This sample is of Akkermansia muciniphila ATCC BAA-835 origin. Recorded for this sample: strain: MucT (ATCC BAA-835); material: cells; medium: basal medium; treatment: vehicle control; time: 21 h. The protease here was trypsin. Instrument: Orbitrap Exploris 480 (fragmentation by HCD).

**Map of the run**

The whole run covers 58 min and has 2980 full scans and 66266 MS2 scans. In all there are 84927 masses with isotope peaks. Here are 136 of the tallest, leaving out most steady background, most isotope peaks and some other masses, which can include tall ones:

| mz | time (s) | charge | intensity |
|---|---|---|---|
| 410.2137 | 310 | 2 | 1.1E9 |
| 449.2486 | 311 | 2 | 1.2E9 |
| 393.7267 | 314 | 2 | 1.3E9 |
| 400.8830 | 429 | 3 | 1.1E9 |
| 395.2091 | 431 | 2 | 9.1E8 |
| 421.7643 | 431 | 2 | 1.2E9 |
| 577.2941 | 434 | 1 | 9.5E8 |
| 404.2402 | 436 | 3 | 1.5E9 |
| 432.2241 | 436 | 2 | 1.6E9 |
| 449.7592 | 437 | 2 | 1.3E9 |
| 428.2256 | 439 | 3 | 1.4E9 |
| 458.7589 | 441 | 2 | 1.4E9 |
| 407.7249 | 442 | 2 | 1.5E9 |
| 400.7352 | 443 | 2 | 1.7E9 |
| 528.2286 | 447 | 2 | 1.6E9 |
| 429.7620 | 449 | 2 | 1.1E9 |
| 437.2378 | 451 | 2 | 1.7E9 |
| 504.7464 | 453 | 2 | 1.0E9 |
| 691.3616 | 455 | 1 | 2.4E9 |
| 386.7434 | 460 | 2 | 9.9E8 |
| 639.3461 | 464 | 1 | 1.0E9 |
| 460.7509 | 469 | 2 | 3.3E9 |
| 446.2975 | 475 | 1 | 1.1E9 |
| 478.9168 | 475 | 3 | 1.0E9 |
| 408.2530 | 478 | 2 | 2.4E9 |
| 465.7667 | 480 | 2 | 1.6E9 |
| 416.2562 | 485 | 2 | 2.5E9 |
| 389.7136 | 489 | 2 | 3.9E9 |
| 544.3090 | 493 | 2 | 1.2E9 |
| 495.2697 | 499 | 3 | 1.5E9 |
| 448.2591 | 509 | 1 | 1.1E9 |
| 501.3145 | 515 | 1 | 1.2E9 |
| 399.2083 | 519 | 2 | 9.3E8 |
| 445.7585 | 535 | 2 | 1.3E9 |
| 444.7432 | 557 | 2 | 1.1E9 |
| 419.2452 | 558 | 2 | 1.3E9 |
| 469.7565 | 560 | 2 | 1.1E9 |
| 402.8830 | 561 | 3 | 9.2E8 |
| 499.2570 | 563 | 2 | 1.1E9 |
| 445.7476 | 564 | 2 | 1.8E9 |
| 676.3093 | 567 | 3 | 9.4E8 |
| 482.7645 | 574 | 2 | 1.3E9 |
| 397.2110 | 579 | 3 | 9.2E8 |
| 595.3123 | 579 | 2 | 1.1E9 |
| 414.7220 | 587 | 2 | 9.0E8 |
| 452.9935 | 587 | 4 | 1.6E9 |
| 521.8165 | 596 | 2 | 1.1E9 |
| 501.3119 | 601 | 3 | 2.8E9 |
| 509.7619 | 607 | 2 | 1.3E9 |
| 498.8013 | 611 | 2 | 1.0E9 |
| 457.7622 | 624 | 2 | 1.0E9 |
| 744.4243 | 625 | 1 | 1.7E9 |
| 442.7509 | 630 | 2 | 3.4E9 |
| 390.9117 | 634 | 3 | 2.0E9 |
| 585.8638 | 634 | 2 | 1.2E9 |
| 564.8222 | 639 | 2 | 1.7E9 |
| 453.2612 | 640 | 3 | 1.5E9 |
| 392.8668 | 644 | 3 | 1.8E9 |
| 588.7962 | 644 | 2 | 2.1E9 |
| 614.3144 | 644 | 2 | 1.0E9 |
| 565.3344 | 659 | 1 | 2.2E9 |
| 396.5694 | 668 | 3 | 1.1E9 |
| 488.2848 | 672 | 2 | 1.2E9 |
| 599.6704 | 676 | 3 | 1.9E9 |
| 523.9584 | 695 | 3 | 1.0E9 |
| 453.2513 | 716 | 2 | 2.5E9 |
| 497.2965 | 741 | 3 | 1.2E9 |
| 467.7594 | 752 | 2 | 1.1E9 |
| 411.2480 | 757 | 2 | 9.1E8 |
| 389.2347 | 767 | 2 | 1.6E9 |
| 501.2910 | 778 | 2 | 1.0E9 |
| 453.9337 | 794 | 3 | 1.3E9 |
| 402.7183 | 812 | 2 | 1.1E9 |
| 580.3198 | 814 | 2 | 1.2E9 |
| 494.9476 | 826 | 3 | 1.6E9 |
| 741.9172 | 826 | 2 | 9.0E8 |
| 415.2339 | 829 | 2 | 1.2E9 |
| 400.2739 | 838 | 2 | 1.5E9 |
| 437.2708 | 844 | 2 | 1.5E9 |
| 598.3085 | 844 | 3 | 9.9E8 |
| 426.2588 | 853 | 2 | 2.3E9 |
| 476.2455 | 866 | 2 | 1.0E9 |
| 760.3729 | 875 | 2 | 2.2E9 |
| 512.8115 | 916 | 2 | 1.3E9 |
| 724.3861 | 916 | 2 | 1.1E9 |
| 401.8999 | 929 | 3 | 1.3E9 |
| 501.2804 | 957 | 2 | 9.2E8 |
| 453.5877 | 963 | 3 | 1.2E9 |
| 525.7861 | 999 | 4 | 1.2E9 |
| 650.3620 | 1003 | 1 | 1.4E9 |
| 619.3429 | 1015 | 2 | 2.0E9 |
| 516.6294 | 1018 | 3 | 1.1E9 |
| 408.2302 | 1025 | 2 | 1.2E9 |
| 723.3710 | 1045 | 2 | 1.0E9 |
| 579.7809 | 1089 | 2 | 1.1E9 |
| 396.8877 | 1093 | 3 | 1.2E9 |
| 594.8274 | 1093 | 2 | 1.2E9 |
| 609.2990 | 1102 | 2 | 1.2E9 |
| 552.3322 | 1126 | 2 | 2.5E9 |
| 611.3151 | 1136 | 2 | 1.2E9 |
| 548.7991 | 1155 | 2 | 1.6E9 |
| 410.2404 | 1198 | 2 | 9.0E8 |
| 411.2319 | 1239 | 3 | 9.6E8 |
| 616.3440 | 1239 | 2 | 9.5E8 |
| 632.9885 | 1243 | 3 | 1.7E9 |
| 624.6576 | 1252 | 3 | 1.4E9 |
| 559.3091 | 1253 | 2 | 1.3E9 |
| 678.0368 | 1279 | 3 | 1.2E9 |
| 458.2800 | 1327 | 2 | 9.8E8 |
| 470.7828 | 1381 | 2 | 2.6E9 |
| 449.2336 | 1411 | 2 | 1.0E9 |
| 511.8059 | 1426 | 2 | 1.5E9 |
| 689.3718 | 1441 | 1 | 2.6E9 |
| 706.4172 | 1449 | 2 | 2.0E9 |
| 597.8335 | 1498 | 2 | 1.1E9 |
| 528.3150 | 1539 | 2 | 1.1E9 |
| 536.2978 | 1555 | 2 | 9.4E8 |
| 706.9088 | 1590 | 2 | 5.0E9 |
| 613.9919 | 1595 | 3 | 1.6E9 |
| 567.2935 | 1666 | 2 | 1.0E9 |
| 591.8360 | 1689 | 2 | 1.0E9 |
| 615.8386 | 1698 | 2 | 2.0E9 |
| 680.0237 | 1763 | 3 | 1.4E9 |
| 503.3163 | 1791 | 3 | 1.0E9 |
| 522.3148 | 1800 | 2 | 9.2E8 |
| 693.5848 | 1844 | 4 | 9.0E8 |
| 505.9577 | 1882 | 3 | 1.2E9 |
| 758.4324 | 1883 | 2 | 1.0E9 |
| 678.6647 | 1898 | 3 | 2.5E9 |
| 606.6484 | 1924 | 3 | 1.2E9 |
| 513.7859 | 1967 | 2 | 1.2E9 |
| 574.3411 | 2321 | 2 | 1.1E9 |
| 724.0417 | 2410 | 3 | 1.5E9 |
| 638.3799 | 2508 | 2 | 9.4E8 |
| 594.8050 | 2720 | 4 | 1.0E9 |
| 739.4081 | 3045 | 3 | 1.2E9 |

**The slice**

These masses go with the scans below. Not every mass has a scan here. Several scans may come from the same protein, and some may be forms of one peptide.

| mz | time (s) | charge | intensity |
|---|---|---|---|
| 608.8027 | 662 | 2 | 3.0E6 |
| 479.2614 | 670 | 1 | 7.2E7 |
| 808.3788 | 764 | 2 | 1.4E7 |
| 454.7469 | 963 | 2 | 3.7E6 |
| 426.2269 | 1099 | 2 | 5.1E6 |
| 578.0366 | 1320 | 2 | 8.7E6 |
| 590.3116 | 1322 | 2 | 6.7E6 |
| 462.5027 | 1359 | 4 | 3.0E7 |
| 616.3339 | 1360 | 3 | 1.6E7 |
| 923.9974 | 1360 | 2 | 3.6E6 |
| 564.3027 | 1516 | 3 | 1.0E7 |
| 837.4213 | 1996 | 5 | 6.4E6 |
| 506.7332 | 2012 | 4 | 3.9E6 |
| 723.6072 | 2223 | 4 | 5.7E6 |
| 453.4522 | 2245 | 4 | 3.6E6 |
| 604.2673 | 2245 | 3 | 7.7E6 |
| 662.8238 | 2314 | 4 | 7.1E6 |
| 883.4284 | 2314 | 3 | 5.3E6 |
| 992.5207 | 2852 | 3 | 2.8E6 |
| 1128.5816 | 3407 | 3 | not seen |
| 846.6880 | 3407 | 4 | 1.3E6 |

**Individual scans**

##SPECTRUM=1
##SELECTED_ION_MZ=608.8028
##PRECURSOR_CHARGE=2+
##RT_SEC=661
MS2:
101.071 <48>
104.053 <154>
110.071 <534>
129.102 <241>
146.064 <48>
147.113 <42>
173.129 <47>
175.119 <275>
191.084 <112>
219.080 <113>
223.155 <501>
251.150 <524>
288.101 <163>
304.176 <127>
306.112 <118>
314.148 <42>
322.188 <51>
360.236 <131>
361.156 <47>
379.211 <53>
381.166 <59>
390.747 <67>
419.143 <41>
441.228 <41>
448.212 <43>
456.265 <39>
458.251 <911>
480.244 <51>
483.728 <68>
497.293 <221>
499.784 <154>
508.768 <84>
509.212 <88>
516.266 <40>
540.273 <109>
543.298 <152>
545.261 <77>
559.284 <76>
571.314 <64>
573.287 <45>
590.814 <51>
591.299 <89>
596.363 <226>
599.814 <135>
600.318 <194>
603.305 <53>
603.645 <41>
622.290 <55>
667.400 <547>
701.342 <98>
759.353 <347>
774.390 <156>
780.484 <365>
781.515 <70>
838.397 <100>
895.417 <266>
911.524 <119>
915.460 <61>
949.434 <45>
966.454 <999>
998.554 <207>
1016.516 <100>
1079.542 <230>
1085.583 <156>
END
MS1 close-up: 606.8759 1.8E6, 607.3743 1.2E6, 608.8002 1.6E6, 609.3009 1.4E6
Matched peaks:
175.119 y1
458.251 y3
701.342 y5
838.397 y6
895.417 y7
448.212 y7(2+)
966.454 y8
483.728 y8(2+)
1079.542 y9
540.273 y9(2+)
251.150 b2
322.188 b3
379.211 b4
516.266 b5
759.353 b7
441.228 y3-NH3
949.434 y8-NH3
304.176 b3-H2O
223.155 a2
101.071 Q immonium
110.071 H immonium
Proposed peptide: HLAGHQDPWR - 99%
Source protein: 3'-5' exonuclease (Amuc_0573, B2UPD3)

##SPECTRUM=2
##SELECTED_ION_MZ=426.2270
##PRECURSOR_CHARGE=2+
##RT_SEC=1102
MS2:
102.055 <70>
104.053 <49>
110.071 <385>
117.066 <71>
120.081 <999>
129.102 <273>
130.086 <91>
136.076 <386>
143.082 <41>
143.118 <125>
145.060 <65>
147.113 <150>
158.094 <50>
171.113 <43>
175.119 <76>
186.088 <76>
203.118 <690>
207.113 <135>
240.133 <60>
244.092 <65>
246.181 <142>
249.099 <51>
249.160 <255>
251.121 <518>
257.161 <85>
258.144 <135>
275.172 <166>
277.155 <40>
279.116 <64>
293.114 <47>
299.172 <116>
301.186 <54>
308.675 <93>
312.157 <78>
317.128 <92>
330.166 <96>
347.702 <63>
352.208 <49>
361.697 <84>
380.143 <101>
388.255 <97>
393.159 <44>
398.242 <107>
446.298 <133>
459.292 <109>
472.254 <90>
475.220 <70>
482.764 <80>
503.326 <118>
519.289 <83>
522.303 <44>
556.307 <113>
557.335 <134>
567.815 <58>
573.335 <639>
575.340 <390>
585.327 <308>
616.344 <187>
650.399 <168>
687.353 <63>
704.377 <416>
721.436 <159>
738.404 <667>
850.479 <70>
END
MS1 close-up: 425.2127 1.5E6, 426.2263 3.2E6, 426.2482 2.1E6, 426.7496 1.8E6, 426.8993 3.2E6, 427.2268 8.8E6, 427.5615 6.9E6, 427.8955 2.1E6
Matched peaks:
147.113 y1
275.172 y2
388.255 y3
459.292 y4
573.335 y5
704.377 y6
279.116 b2
393.159 b3
129.102 y1-H2O
130.086 y1-NH3
257.161 y2-H2O
258.144 y2-NH3
556.307 y5-NH3
687.353 y6-NH3
251.121 a2
299.172 NAL internal
317.128 MNA internal
104.053 M immonium
120.081 F immonium
Proposed peptide: FMNALQK - 99%
Source protein: 3'-5' exonuclease (Amuc_0573, B2UPD3)

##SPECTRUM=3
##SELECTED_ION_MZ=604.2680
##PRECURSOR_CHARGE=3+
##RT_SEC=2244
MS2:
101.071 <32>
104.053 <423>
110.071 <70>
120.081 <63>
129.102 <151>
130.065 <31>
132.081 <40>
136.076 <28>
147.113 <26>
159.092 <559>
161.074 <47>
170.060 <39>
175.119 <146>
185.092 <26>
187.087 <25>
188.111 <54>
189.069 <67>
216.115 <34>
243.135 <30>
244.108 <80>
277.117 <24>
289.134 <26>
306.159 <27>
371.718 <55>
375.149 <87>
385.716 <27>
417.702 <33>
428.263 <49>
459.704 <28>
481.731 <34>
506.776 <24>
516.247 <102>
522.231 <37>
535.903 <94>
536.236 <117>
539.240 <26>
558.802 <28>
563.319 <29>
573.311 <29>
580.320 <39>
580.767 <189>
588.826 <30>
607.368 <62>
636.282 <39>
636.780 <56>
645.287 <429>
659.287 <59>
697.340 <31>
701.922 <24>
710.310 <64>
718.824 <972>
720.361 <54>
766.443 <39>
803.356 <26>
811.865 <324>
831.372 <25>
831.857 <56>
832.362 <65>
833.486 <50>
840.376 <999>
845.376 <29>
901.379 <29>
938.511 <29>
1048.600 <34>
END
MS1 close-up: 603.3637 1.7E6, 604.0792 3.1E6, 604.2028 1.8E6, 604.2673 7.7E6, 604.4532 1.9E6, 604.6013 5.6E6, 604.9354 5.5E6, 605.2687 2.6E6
Matched peaks:
175.119 y1
522.231 y4
659.287 y5
459.704 y7(2+)
516.247 y8(2+)
580.767 y9(2+)
718.824 y11(2+)
811.865 y12(2+)
840.376 y13(2+)
189.069 b2
375.149 b3
645.287 b10(2+)
901.379 y7-NH3
710.310 y11-NH3(2+)
803.356 y12-NH3(2+)
831.372 y13-H2O(2+)
831.857 y13-NH3(2+)
636.282 b10-H2O(2+)
161.074 a2
216.115 GW-CO internal
243.135 EI internal
244.108 GW internal
277.117 FE internal
104.053 M immonium
110.071 H immonium
120.081 F immonium
159.092 W immonium
636.780 b10-H2O(2+) 13C
832.362 y13-NH3(2+) 13C
Proposed peptide: MGWFEEICRHSMER - 98%
Source protein: 3'-5' exonuclease (Amuc_0573, B2UPD3)

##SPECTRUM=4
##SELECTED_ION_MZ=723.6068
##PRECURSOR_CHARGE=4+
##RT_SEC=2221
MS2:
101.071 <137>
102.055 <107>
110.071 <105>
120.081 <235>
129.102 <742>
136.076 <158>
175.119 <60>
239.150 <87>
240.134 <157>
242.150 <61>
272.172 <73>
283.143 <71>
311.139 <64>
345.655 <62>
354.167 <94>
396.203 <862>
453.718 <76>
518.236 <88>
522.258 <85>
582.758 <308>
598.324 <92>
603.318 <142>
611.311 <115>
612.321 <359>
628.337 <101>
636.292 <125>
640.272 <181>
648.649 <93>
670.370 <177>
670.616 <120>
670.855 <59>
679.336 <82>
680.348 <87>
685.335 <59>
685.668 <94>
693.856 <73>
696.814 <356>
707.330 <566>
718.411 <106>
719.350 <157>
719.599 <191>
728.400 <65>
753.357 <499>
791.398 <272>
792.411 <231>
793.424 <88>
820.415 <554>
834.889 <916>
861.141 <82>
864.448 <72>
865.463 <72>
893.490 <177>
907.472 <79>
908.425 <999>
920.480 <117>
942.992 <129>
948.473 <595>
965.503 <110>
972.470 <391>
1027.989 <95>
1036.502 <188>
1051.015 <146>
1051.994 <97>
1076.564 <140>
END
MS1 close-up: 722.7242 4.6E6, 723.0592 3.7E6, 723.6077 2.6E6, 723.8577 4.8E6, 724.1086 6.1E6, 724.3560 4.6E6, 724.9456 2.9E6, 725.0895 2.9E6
Matched peaks:
175.119 y1
272.172 y2
628.337 y5
791.398 y6
396.203 y6(2+)
453.718 y7(2+)
518.236 y8(2+)
582.758 y9(2+)
640.272 y10(2+)
696.814 y11(2+)
753.357 y12(2+)
834.889 y13(2+)
908.425 y14(2+)
972.470 y15(2+)
648.649 y15(3+)
1036.502 y16(2+)
636.292 b5
707.330 b6
354.167 b6(2+)
820.415 b7
948.473 b8
1076.564 b9
612.321 b10(2+)
693.856 b11(2+)
864.448 b14(2+)
1051.015 b17(2+)
611.311 y5-NH3
1027.989 y16-NH3(2+)
345.655 b6-NH3(2+)
603.318 b10-H2O(2+)
685.335 b11-NH3(2+)
679.336 a6
920.480 a8
719.350 precursor-NH3(4+)
242.150 LQ internal
283.143 FY-CO internal
311.139 FY internal
101.071 Q immonium
102.055 E immonium
120.081 F immonium
136.076 Y immonium
719.599 precursor-NH3(4+) 13C
Proposed peptide: SRFMNALQKFYLLDEEDYPCRPR - 99%
Source protein: 3'-5' exonuclease (Amuc_0573, B2UPD3)

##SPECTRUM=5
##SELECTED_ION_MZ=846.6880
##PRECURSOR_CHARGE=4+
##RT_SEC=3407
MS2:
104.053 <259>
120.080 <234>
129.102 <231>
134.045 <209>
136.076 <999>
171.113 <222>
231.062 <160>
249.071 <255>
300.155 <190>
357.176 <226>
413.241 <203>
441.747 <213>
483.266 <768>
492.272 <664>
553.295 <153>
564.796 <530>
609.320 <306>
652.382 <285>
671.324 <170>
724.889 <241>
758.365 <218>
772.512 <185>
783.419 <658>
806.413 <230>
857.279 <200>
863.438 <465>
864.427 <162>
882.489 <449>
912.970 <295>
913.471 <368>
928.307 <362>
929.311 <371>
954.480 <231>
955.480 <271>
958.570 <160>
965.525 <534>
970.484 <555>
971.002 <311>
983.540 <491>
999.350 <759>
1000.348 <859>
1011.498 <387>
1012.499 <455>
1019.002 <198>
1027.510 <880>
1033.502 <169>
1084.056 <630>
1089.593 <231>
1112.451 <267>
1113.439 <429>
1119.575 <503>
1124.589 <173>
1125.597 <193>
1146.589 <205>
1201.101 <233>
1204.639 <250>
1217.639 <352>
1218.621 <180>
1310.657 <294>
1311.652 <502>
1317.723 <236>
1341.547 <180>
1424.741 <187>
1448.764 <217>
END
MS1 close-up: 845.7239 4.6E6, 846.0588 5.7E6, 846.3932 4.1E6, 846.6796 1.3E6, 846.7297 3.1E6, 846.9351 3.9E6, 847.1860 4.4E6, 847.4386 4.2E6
Matched peaks:
772.512 y7
958.570 y9
1089.593 y10
1204.639 y11
1317.723 y12
1448.764 y13
724.889 y13(2+)
806.413 y14(2+)
863.438 y15(2+)
912.970 y16(2+)
970.484 y17(2+)
1027.510 y18(2+)
1084.056 y19(2+)
1119.575 y20(2+)
1201.101 y21(2+)
652.382 b6
783.419 b7
882.489 b8
441.747 b8(2+)
983.540 b9
492.272 b9(2+)
1146.589 b10
1217.639 b11
609.320 b11(2+)
1019.002 y18-NH3(2+)
965.525 b9-H2O
483.266 b9-H2O(2+)
564.796 b10-H2O(2+)
104.053 M immonium
136.076 Y immonium
913.471 y16(2+) 13C
Proposed peptide: RPLSPTMVTYALNDVNYMLDMADKLTAALR - 99%
Source protein: 3'-5' exonuclease (Amuc_0573, B2UPD3)

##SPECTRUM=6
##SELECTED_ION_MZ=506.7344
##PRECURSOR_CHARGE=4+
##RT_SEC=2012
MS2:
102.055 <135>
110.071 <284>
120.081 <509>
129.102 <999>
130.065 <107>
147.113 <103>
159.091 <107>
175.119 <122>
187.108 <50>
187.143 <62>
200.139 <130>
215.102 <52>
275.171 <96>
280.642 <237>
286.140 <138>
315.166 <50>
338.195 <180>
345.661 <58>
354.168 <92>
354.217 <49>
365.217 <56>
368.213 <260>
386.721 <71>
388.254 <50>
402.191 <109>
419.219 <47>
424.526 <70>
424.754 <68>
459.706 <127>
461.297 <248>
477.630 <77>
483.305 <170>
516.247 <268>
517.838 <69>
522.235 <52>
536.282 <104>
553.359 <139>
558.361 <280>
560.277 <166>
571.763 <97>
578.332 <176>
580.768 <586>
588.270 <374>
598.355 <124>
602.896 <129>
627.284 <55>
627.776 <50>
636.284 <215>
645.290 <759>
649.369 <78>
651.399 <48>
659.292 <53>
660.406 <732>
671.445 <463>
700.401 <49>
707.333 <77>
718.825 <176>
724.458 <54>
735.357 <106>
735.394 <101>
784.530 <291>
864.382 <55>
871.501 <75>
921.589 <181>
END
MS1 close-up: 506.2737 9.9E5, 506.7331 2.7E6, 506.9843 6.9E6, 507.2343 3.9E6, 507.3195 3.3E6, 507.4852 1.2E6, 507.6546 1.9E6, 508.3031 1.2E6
Relative to scan 3, the neutral mass is about 213.13 Da heavier. The peaks in common include that scan's y1, y4, y5, y7(2+), y8(2+), y9(2+) and y11(2+). Shifted by that mass: scan 3's b2 to 402.191 (b4 here), b3 to 588.270 (b5 here).
Matched peaks:
175.119 y1
522.235 y4
659.292 y5
459.706 y7(2+)
516.247 y8(2+)
580.768 y9(2+)
645.290 y10(2+)
718.825 y11(2+)
402.191 b4
588.270 b5
864.382 b7
571.763 y9-H2O(2+)
636.284 y10-H2O(2+)
560.277 a5
102.055 E immonium
110.071 H immonium
120.081 F immonium
159.091 W immonium
Proposed peptide: GRMGWFEEICRHSMER - 99%
Source protein: 3'-5' exonuclease (Amuc_0573, B2UPD3)
Likely also present: AKDVALHIIGLLGAK, 3+, precursor 506.99. Ions: y1 147.113, b2 200.139, y3 275.171, b3 315.166, y4 388.254, y6 558.361, b6 598.355, y7 671.445, y8 784.530, y9 921.589

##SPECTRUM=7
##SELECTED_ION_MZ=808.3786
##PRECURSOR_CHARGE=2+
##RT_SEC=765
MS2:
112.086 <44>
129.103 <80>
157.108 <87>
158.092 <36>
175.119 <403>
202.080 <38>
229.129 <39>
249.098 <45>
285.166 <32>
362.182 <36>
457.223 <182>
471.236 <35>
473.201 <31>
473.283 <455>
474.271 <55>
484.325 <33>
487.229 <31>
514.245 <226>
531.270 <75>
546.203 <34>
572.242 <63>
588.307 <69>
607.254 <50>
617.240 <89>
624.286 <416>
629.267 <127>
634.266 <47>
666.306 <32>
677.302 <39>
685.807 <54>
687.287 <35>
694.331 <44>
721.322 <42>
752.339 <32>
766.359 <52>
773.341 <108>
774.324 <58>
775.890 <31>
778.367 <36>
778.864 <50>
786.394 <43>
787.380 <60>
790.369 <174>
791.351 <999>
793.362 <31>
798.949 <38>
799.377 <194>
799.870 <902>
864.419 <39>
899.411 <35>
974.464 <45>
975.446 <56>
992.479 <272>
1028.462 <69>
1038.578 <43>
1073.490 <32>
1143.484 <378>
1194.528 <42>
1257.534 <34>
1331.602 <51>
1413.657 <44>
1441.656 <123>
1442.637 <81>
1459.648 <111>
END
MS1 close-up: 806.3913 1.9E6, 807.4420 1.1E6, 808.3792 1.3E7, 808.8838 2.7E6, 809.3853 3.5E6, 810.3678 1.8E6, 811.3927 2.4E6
Matched peaks:
175.119 y1
473.283 y4
588.307 y5
864.419 y7
992.479 y8
1194.528 y10
1331.602 y11
666.306 y11(2+)
1459.648 y12
285.166 b2
624.286 b5
752.339 b6
899.411 b7
1028.462 b8
1143.484 b9
572.242 b9(2+)
1257.534 b10
629.267 b10(2+)
685.807 b11(2+)
1441.656 b12
721.322 b12(2+)
157.108 y1-H2O
158.092 y1-NH3
229.129 y2-NH3
974.464 y8-H2O
975.446 y8-NH3
1442.637 y12-NH3
607.254 b5-NH3
677.302 b11-NH3(2+)
1413.657 a12
799.377 precursor-H2O(2+)
799.870 precursor-NH3(2+)
112.086 R-NH3 immonium
Proposed peptide: RQHSDQFEDNLAR - 90%
Source protein: 3'-5' exonuclease (Amuc_0573, B2UPD3)

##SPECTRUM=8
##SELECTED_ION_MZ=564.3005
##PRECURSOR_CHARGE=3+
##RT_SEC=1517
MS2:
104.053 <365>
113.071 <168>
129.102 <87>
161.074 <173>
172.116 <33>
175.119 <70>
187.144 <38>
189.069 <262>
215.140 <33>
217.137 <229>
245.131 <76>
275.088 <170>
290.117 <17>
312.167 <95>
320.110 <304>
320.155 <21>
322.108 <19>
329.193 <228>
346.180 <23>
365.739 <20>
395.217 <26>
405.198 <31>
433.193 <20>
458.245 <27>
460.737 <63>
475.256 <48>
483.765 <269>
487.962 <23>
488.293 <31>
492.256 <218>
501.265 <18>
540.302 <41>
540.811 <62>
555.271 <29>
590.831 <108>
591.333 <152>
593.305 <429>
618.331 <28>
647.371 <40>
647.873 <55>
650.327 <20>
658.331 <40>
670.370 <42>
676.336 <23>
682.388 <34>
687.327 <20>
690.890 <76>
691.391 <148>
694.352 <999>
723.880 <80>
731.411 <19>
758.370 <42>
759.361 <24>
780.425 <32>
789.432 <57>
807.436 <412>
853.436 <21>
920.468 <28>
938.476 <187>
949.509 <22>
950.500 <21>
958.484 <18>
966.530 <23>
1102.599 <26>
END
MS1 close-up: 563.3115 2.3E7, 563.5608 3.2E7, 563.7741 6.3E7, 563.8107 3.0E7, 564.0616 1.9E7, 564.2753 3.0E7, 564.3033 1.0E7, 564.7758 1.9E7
Matched peaks:
618.331 y4
731.411 y5
1102.599 y8
723.880 y11(2+)
780.425 y12(2+)
245.131 b2
129.102 y1-H2O
217.137 a2
104.053 M immonium
Proposed peptide: MISEKEELLEWRK - 90%
Source protein: 3'-5' exonuclease (Amuc_0573, B2UPD3)
Likely also present: GMMLTTYPGR, 2+, precursor 563.77. Ions: y1 175.119, b2 189.069, b3 320.110, y3 329.193, b4 433.193, y4 492.256, y5 593.305, y6 694.352, y7 807.436, y8 938.476

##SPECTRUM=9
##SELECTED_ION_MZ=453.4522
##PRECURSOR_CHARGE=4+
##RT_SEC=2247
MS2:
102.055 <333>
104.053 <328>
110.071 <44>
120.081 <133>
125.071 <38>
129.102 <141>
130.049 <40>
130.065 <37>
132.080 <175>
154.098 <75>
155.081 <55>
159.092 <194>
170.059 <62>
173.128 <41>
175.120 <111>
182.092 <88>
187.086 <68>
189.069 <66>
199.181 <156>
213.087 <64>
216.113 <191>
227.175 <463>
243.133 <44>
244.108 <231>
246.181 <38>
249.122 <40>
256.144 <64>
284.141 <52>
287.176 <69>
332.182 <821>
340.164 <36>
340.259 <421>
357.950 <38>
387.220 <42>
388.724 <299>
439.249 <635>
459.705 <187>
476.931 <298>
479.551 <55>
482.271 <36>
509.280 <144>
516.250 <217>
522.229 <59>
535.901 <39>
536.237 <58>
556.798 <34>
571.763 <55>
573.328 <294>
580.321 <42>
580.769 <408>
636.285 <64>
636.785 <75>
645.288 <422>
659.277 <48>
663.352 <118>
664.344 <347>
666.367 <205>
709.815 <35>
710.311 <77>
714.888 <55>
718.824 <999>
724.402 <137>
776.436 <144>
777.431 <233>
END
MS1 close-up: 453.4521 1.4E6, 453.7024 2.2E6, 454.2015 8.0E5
The same neutral mass as scan 3, in a different charge state and at about the same time. Recurring here: scan 3's b2, b10(2+), y1, y4, y7(2+), y8(2+), y9(2+) and y11(2+).
Matched peaks:
175.120 y1
522.229 y4
459.705 y7(2+)
516.250 y8(2+)
580.769 y9(2+)
718.824 y11(2+)
479.551 y11(3+)
189.069 b2
645.288 b10(2+)
571.763 y9-H2O(2+)
636.785 y10-NH3(2+)
709.815 y11-H2O(2+)
710.311 y11-NH3(2+)
636.285 b10-H2O(2+)
102.055 E immonium
104.053 M immonium
110.071 H immonium
120.081 F immonium
159.092 W immonium
Proposed peptide: MGWFEEICRHSMER - 99%
Source protein: 3'-5' exonuclease (Amuc_0573, B2UPD3)

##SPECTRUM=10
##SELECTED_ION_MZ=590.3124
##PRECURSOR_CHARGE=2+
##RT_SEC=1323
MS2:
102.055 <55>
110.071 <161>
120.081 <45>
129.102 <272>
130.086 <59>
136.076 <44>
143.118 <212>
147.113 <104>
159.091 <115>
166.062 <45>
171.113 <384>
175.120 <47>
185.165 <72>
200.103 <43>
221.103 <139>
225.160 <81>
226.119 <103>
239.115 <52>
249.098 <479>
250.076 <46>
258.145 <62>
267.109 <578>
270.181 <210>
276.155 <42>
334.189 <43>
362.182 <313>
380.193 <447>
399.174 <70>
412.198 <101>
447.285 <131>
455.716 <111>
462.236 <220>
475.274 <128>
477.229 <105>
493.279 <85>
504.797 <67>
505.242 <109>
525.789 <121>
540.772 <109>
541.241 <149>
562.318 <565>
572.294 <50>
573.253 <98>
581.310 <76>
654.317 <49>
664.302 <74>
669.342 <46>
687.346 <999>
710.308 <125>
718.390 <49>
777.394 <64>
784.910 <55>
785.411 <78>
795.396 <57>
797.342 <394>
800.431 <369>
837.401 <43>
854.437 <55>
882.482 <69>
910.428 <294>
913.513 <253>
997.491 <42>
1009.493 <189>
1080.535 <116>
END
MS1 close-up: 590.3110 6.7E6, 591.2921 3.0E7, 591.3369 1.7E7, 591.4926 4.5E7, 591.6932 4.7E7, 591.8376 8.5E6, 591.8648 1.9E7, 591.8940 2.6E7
Matched peaks:
147.113 y1
276.155 y2
462.236 y3
687.346 y5
800.431 y6
913.513 y7
525.789 y8(2+)
267.109 b2
380.193 b3
493.279 b4
718.390 b6
129.102 y1-H2O
130.086 y1-NH3
258.145 y2-H2O
669.342 y5-H2O
249.098 b2-H2O
362.182 b3-H2O
102.055 a1
239.115 a2
581.310 precursor-H2O(2+)
226.119 PQ internal
412.198 PQW internal
541.241 PQWE internal
110.071 H immonium
159.091 W immonium
Proposed peptide: EHIIPQWEK - 99%
Source protein: Glycosyl transferase group 1 (Amuc_2090, B2UPM1)

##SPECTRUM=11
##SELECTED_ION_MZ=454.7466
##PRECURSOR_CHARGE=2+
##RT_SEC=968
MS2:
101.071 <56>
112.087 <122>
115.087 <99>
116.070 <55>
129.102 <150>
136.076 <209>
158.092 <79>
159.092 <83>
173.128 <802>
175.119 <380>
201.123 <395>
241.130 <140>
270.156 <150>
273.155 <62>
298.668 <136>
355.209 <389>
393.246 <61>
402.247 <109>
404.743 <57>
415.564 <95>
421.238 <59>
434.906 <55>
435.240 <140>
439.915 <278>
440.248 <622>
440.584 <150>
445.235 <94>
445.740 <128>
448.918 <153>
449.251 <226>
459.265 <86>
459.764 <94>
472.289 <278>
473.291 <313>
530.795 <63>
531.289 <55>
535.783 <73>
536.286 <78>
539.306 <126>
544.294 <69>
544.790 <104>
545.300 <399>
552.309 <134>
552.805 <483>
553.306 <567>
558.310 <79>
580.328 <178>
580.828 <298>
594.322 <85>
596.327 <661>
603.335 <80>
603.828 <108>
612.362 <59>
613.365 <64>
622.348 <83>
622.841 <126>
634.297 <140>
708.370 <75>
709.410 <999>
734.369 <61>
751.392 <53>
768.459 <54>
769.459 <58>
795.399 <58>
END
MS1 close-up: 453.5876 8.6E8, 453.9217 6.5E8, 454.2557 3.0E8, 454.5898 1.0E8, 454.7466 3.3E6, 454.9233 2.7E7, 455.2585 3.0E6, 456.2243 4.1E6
Matched peaks:
175.119 y1
545.300 y5
273.155 y5(2+)
708.370 y6
795.399 y7
201.123 b2
734.369 b7
158.092 y1-NH3
173.128 a2
445.740 precursor-H2O(2+)
112.087 R-NH3 immonium
136.076 Y immonium
Proposed peptide: LSYPVSSR - 95%
Source protein: Glycosyl transferase group 1 (Amuc_2090, B2UPM1)

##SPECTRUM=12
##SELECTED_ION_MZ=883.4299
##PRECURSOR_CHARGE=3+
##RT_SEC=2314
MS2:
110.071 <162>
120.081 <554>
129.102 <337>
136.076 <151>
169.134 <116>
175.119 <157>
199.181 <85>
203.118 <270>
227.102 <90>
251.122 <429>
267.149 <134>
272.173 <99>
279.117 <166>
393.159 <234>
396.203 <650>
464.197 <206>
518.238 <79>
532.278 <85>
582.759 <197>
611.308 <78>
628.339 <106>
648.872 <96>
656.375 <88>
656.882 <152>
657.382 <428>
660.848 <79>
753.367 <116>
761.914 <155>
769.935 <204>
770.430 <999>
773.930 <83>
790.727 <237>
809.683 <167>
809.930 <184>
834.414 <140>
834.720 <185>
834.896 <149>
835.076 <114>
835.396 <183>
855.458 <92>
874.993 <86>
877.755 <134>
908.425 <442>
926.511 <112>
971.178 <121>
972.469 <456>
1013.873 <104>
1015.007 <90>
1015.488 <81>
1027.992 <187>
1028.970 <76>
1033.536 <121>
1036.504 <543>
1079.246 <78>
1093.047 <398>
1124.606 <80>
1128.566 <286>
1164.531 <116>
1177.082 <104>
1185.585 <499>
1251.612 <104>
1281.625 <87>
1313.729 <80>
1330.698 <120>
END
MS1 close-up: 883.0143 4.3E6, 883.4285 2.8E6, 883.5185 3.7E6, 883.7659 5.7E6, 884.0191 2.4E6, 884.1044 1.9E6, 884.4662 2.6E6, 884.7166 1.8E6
Against scan 4, the neutral mass is about 243.13 Da lighter. Recurring here: scan 4's y6(2+), y8(2+), y9(2+), y12(2+), y13(2+), y14(2+), y15(2+) and y16(2+). Shifted by that mass: scan 4's b5 to 393.159 (b3 here), b6 to 464.197 (b4 here).
Matched peaks:
175.119 y1
272.173 y2
628.339 y5
396.203 y6(2+)
518.238 y8(2+)
1164.531 y9
582.759 y9(2+)
753.367 y12(2+)
834.896 y13(2+)
908.425 y14(2+)
972.469 y15(2+)
1036.504 y16(2+)
1093.047 y17(2+)
1128.566 y18(2+)
1185.585 y19(2+)
790.727 y19(3+)
279.117 b2
393.159 b3
464.197 b4
611.308 y5-NH3
1027.992 y16-NH3(2+)
1177.082 y19-NH3(2+)
251.122 a2
877.755 precursor-NH3(3+)
120.081 F immonium
136.076 Y immonium
835.396 y13(2+) 13C
Proposed peptide: FMNALQKFYLLDEEDYPCRPR - 99%
Source protein: 3'-5' exonuclease (Amuc_0573, B2UPD3)

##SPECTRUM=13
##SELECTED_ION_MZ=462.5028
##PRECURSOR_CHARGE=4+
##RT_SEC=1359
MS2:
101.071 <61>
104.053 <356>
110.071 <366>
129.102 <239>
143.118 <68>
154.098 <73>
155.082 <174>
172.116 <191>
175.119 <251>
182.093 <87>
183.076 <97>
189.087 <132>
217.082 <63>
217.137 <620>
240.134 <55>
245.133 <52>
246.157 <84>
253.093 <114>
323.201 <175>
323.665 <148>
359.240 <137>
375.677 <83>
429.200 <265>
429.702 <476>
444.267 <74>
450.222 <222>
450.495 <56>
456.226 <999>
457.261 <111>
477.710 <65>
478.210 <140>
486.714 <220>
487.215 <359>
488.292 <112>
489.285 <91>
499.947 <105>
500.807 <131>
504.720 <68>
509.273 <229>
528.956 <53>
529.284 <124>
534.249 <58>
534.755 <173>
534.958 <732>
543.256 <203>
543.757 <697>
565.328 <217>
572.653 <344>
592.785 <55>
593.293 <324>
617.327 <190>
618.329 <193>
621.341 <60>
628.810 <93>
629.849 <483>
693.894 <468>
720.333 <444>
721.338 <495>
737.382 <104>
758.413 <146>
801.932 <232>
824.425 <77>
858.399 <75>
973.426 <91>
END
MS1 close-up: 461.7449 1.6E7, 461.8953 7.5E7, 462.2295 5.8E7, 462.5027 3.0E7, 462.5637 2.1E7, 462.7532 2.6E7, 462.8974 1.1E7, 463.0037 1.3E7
Matched peaks:
175.119 y1
323.201 y4(2+)
444.267 y6(2+)
500.807 y7(2+)
565.328 y8(2+)
629.849 y9(2+)
693.894 y10(2+)
758.413 y11(2+)
801.932 y12(2+)
534.958 y12(3+)
572.653 y13(3+)
245.133 b2
621.341 y9-NH3(2+)
593.293 b10-NH3(2+)
217.137 a2
104.053 M immonium
Proposed peptide: MISEKEELLEWRKR - 99%
Source protein: 3'-5' exonuclease (Amuc_0573, B2UPD3)

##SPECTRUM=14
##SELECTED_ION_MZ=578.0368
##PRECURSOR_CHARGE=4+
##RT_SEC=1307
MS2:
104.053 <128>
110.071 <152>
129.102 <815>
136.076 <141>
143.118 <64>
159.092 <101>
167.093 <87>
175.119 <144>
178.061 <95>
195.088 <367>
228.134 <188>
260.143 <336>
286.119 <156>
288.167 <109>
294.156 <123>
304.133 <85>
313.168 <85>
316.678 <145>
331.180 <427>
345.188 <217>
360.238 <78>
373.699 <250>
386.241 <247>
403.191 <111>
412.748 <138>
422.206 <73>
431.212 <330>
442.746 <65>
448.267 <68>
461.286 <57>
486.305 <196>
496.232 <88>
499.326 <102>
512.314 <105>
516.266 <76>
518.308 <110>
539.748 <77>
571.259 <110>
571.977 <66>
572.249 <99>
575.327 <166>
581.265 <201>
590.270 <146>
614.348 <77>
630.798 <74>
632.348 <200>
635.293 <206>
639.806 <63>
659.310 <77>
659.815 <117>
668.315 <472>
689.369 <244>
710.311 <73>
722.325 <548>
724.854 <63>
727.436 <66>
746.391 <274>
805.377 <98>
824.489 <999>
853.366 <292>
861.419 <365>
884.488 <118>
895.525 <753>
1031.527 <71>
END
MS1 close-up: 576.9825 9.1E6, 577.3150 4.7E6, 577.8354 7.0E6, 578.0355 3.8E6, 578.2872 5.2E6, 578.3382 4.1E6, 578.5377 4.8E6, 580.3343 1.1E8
Matched peaks: nothing assigned
Proposed peptide: no reliable match
Part of the spectrum fits: MKAPLDLPAAK, 2+, precursor 577.83. Ions: b2 260.143, b3 331.180, y4 386.241, y5 499.326, y6 614.348, y7 727.436, y8 824.489, y9 895.525

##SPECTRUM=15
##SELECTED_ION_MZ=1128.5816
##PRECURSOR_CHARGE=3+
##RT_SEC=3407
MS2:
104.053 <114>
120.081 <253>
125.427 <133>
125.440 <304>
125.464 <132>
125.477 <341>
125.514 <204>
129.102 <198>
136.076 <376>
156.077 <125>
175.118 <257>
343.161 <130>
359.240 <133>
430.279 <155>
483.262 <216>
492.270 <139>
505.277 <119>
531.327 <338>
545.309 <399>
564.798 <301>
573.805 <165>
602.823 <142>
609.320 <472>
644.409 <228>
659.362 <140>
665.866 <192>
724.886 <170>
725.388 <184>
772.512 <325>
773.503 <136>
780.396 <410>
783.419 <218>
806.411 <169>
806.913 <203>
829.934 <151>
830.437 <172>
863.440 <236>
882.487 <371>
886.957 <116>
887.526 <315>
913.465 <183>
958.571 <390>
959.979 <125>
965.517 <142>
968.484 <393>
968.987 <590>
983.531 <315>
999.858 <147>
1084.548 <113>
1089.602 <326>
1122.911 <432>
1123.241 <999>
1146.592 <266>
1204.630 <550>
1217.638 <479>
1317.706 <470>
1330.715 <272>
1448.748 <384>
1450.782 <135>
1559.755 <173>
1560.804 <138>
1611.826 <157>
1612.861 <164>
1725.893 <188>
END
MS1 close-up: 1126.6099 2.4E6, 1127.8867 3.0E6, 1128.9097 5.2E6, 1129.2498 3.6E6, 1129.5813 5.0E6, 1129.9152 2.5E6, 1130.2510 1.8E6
Same neutral mass as scan 5, at another charge and at about the same time. The peaks in common include that scan's y9, y10, y11, y12, y13, y13(2+), y14(2+) and y15(2+).
Matched peaks:
175.118 y1
359.240 y3
430.279 y4
531.327 y5
644.409 y6
772.512 y7
887.526 y8
958.571 y9
1089.602 y10
545.309 y10(2+)
1204.630 y11
602.823 y11(2+)
1317.706 y12
659.362 y12(2+)
1448.748 y13
724.886 y13(2+)
1611.826 y14
806.411 y14(2+)
1725.893 y15
863.440 y15(2+)
783.419 b7
882.487 b8
983.531 b9
492.270 b9(2+)
1146.592 b10
573.805 b10(2+)
1217.638 b11
609.320 b11(2+)
1330.715 b12
665.866 b12(2+)
780.396 b14(2+)
829.934 b15(2+)
886.957 b16(2+)
968.484 b17(2+)
965.517 b9-H2O
483.262 b9-H2O(2+)
564.798 b10-H2O(2+)
959.979 b17-NH3(2+)
1122.911 precursor-NH3(3+)
343.161 LND internal
104.053 M immonium
136.076 Y immonium
725.388 y13(2+) 13C
806.913 y14(2+) 13C
830.437 b15(2+) 13C
968.987 b17(2+) 13C
1123.241 precursor-NH3(3+) 13C
Proposed peptide: RPLSPTMVTYALNDVNYMLDMADKLTAALR - 99%
Source protein: 3'-5' exonuclease (Amuc_0573, B2UPD3)

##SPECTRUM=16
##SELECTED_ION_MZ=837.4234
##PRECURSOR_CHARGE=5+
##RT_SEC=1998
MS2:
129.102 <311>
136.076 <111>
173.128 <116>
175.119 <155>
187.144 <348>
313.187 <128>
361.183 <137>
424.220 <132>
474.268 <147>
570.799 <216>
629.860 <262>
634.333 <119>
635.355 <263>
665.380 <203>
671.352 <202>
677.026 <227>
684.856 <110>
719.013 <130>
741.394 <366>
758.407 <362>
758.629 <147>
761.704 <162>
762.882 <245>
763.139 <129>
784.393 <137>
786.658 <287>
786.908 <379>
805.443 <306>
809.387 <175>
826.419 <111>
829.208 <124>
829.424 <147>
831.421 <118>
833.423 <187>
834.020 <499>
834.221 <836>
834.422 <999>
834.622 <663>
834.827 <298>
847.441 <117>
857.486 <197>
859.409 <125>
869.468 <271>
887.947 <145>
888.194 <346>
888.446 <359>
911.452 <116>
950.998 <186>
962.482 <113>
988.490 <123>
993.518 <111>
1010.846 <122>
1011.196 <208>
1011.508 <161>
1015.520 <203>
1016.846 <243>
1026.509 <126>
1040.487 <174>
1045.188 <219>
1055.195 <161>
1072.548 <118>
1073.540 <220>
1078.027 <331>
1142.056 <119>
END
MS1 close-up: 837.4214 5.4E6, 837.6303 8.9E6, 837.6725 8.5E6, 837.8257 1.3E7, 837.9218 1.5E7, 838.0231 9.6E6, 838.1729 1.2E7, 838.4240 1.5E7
Matched peaks: nothing assigned
Proposed peptide: unidentified

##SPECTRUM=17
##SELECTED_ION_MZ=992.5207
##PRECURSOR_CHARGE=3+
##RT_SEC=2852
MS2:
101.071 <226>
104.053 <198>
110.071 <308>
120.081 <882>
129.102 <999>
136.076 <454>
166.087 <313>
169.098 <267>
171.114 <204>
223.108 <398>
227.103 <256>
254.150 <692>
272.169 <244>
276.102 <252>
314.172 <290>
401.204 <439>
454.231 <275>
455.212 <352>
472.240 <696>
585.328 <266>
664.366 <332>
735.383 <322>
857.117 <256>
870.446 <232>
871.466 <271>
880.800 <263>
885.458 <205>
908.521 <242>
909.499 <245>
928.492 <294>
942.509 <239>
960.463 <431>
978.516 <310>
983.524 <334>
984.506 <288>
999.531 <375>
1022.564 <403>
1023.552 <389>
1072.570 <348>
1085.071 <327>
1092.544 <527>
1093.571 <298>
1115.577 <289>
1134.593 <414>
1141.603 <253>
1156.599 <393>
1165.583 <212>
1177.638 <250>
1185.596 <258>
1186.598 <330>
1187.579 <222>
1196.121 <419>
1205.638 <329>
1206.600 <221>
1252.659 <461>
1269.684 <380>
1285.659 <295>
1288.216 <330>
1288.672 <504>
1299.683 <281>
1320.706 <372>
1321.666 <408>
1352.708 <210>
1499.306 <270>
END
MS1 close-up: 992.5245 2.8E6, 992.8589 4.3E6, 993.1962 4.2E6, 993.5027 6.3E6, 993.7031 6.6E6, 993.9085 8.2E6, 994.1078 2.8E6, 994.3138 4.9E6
Matched peaks:
166.087 y1
223.108 y2
664.366 y6
978.516 y8
1092.544 y9
1205.638 y10
1196.121 y21(2+)
1252.659 y22(2+)
1352.708 y24(2+)
401.204 b4
472.240 b5
585.328 b6
735.383 b14(2+)
942.509 b18(2+)
999.531 b19(2+)
1156.599 b21(2+)
1320.706 b24(2+)
254.150 b3-H2O
454.231 b5-H2O
314.172 LEA internal
101.071 Q immonium
120.081 F immonium
Proposed peptide: ASLEAIAEDREKGVSTLLNWQKEALGF - 99%
Source protein: 3'-5' exonuclease (Amuc_0573, B2UPD3)

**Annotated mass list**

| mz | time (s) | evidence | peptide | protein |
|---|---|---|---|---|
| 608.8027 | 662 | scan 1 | HLAGHQDPWR | 3'-5' exonuclease (B2UPD3) |
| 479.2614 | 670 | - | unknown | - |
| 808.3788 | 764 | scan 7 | RQHSDQFEDNLAR | 3'-5' exonuclease (B2UPD3) |
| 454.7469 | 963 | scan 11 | LSYPVSSR | Glycosyl transferase group 1 (B2UPM1) |
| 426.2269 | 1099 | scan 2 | FMNALQK | 3'-5' exonuclease (B2UPD3) |
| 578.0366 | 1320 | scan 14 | unknown | - |
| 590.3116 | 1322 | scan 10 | EHIIPQWEK | Glycosyl transferase group 1 (B2UPM1) |
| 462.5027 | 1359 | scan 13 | MISEKEELLEWRKR | 3'-5' exonuclease (B2UPD3) |
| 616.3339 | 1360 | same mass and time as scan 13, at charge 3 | MISEKEELLEWRKR | 3'-5' exonuclease (B2UPD3) |
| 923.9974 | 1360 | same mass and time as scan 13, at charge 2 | MISEKEELLEWRKR | 3'-5' exonuclease (B2UPD3) |
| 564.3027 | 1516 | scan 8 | MISEKEELLEWRK | 3'-5' exonuclease (B2UPD3) |
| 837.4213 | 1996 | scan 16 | unknown | - |
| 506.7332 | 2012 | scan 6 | GRMGWFEEICRHSMER | 3'-5' exonuclease (B2UPD3) |
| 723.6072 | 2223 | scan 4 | SRFMNALQKFYLLDEEDYPCRPR | 3'-5' exonuclease (B2UPD3) |
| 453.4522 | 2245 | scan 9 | MGWFEEICRHSMER | 3'-5' exonuclease (B2UPD3) |
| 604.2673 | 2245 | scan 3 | MGWFEEICRHSMER | 3'-5' exonuclease (B2UPD3) |
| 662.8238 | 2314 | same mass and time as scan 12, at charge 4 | FMNALQKFYLLDEEDYPCRPR | 3'-5' exonuclease (B2UPD3) |
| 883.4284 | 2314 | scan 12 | FMNALQKFYLLDEEDYPCRPR | 3'-5' exonuclease (B2UPD3) |
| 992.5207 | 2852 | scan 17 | ASLEAIAEDREKGVSTLLNWQKEALGF | 3'-5' exonuclease (B2UPD3) |
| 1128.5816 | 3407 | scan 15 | RPLSPTMVTYALNDVNYMLDMADKLTAALR | 3'-5' exonuclease (B2UPD3) |
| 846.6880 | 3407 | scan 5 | RPLSPTMVTYALNDVNYMLDMADKLTAALR | 3'-5' exonuclease (B2UPD3) |

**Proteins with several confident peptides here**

- Scans 1, 2, 3, 4, 5, 6, 7, 8, 9, 12, 13, 15 and 17: 11 peptides of 3'-5' exonuclease (Amuc_0573, B2UPD3). These scans cover residues 1-14, 137-166, 169-184, 189-198, 265-287, 291-303 and 326-352 of its 352 residues.
- Scans 10 and 11: 2 peptides of Glycosyl transferase group 1 (Amuc_2090, B2UPM1). These scans cover residues 59-66 and 376-384 of its 391 residues.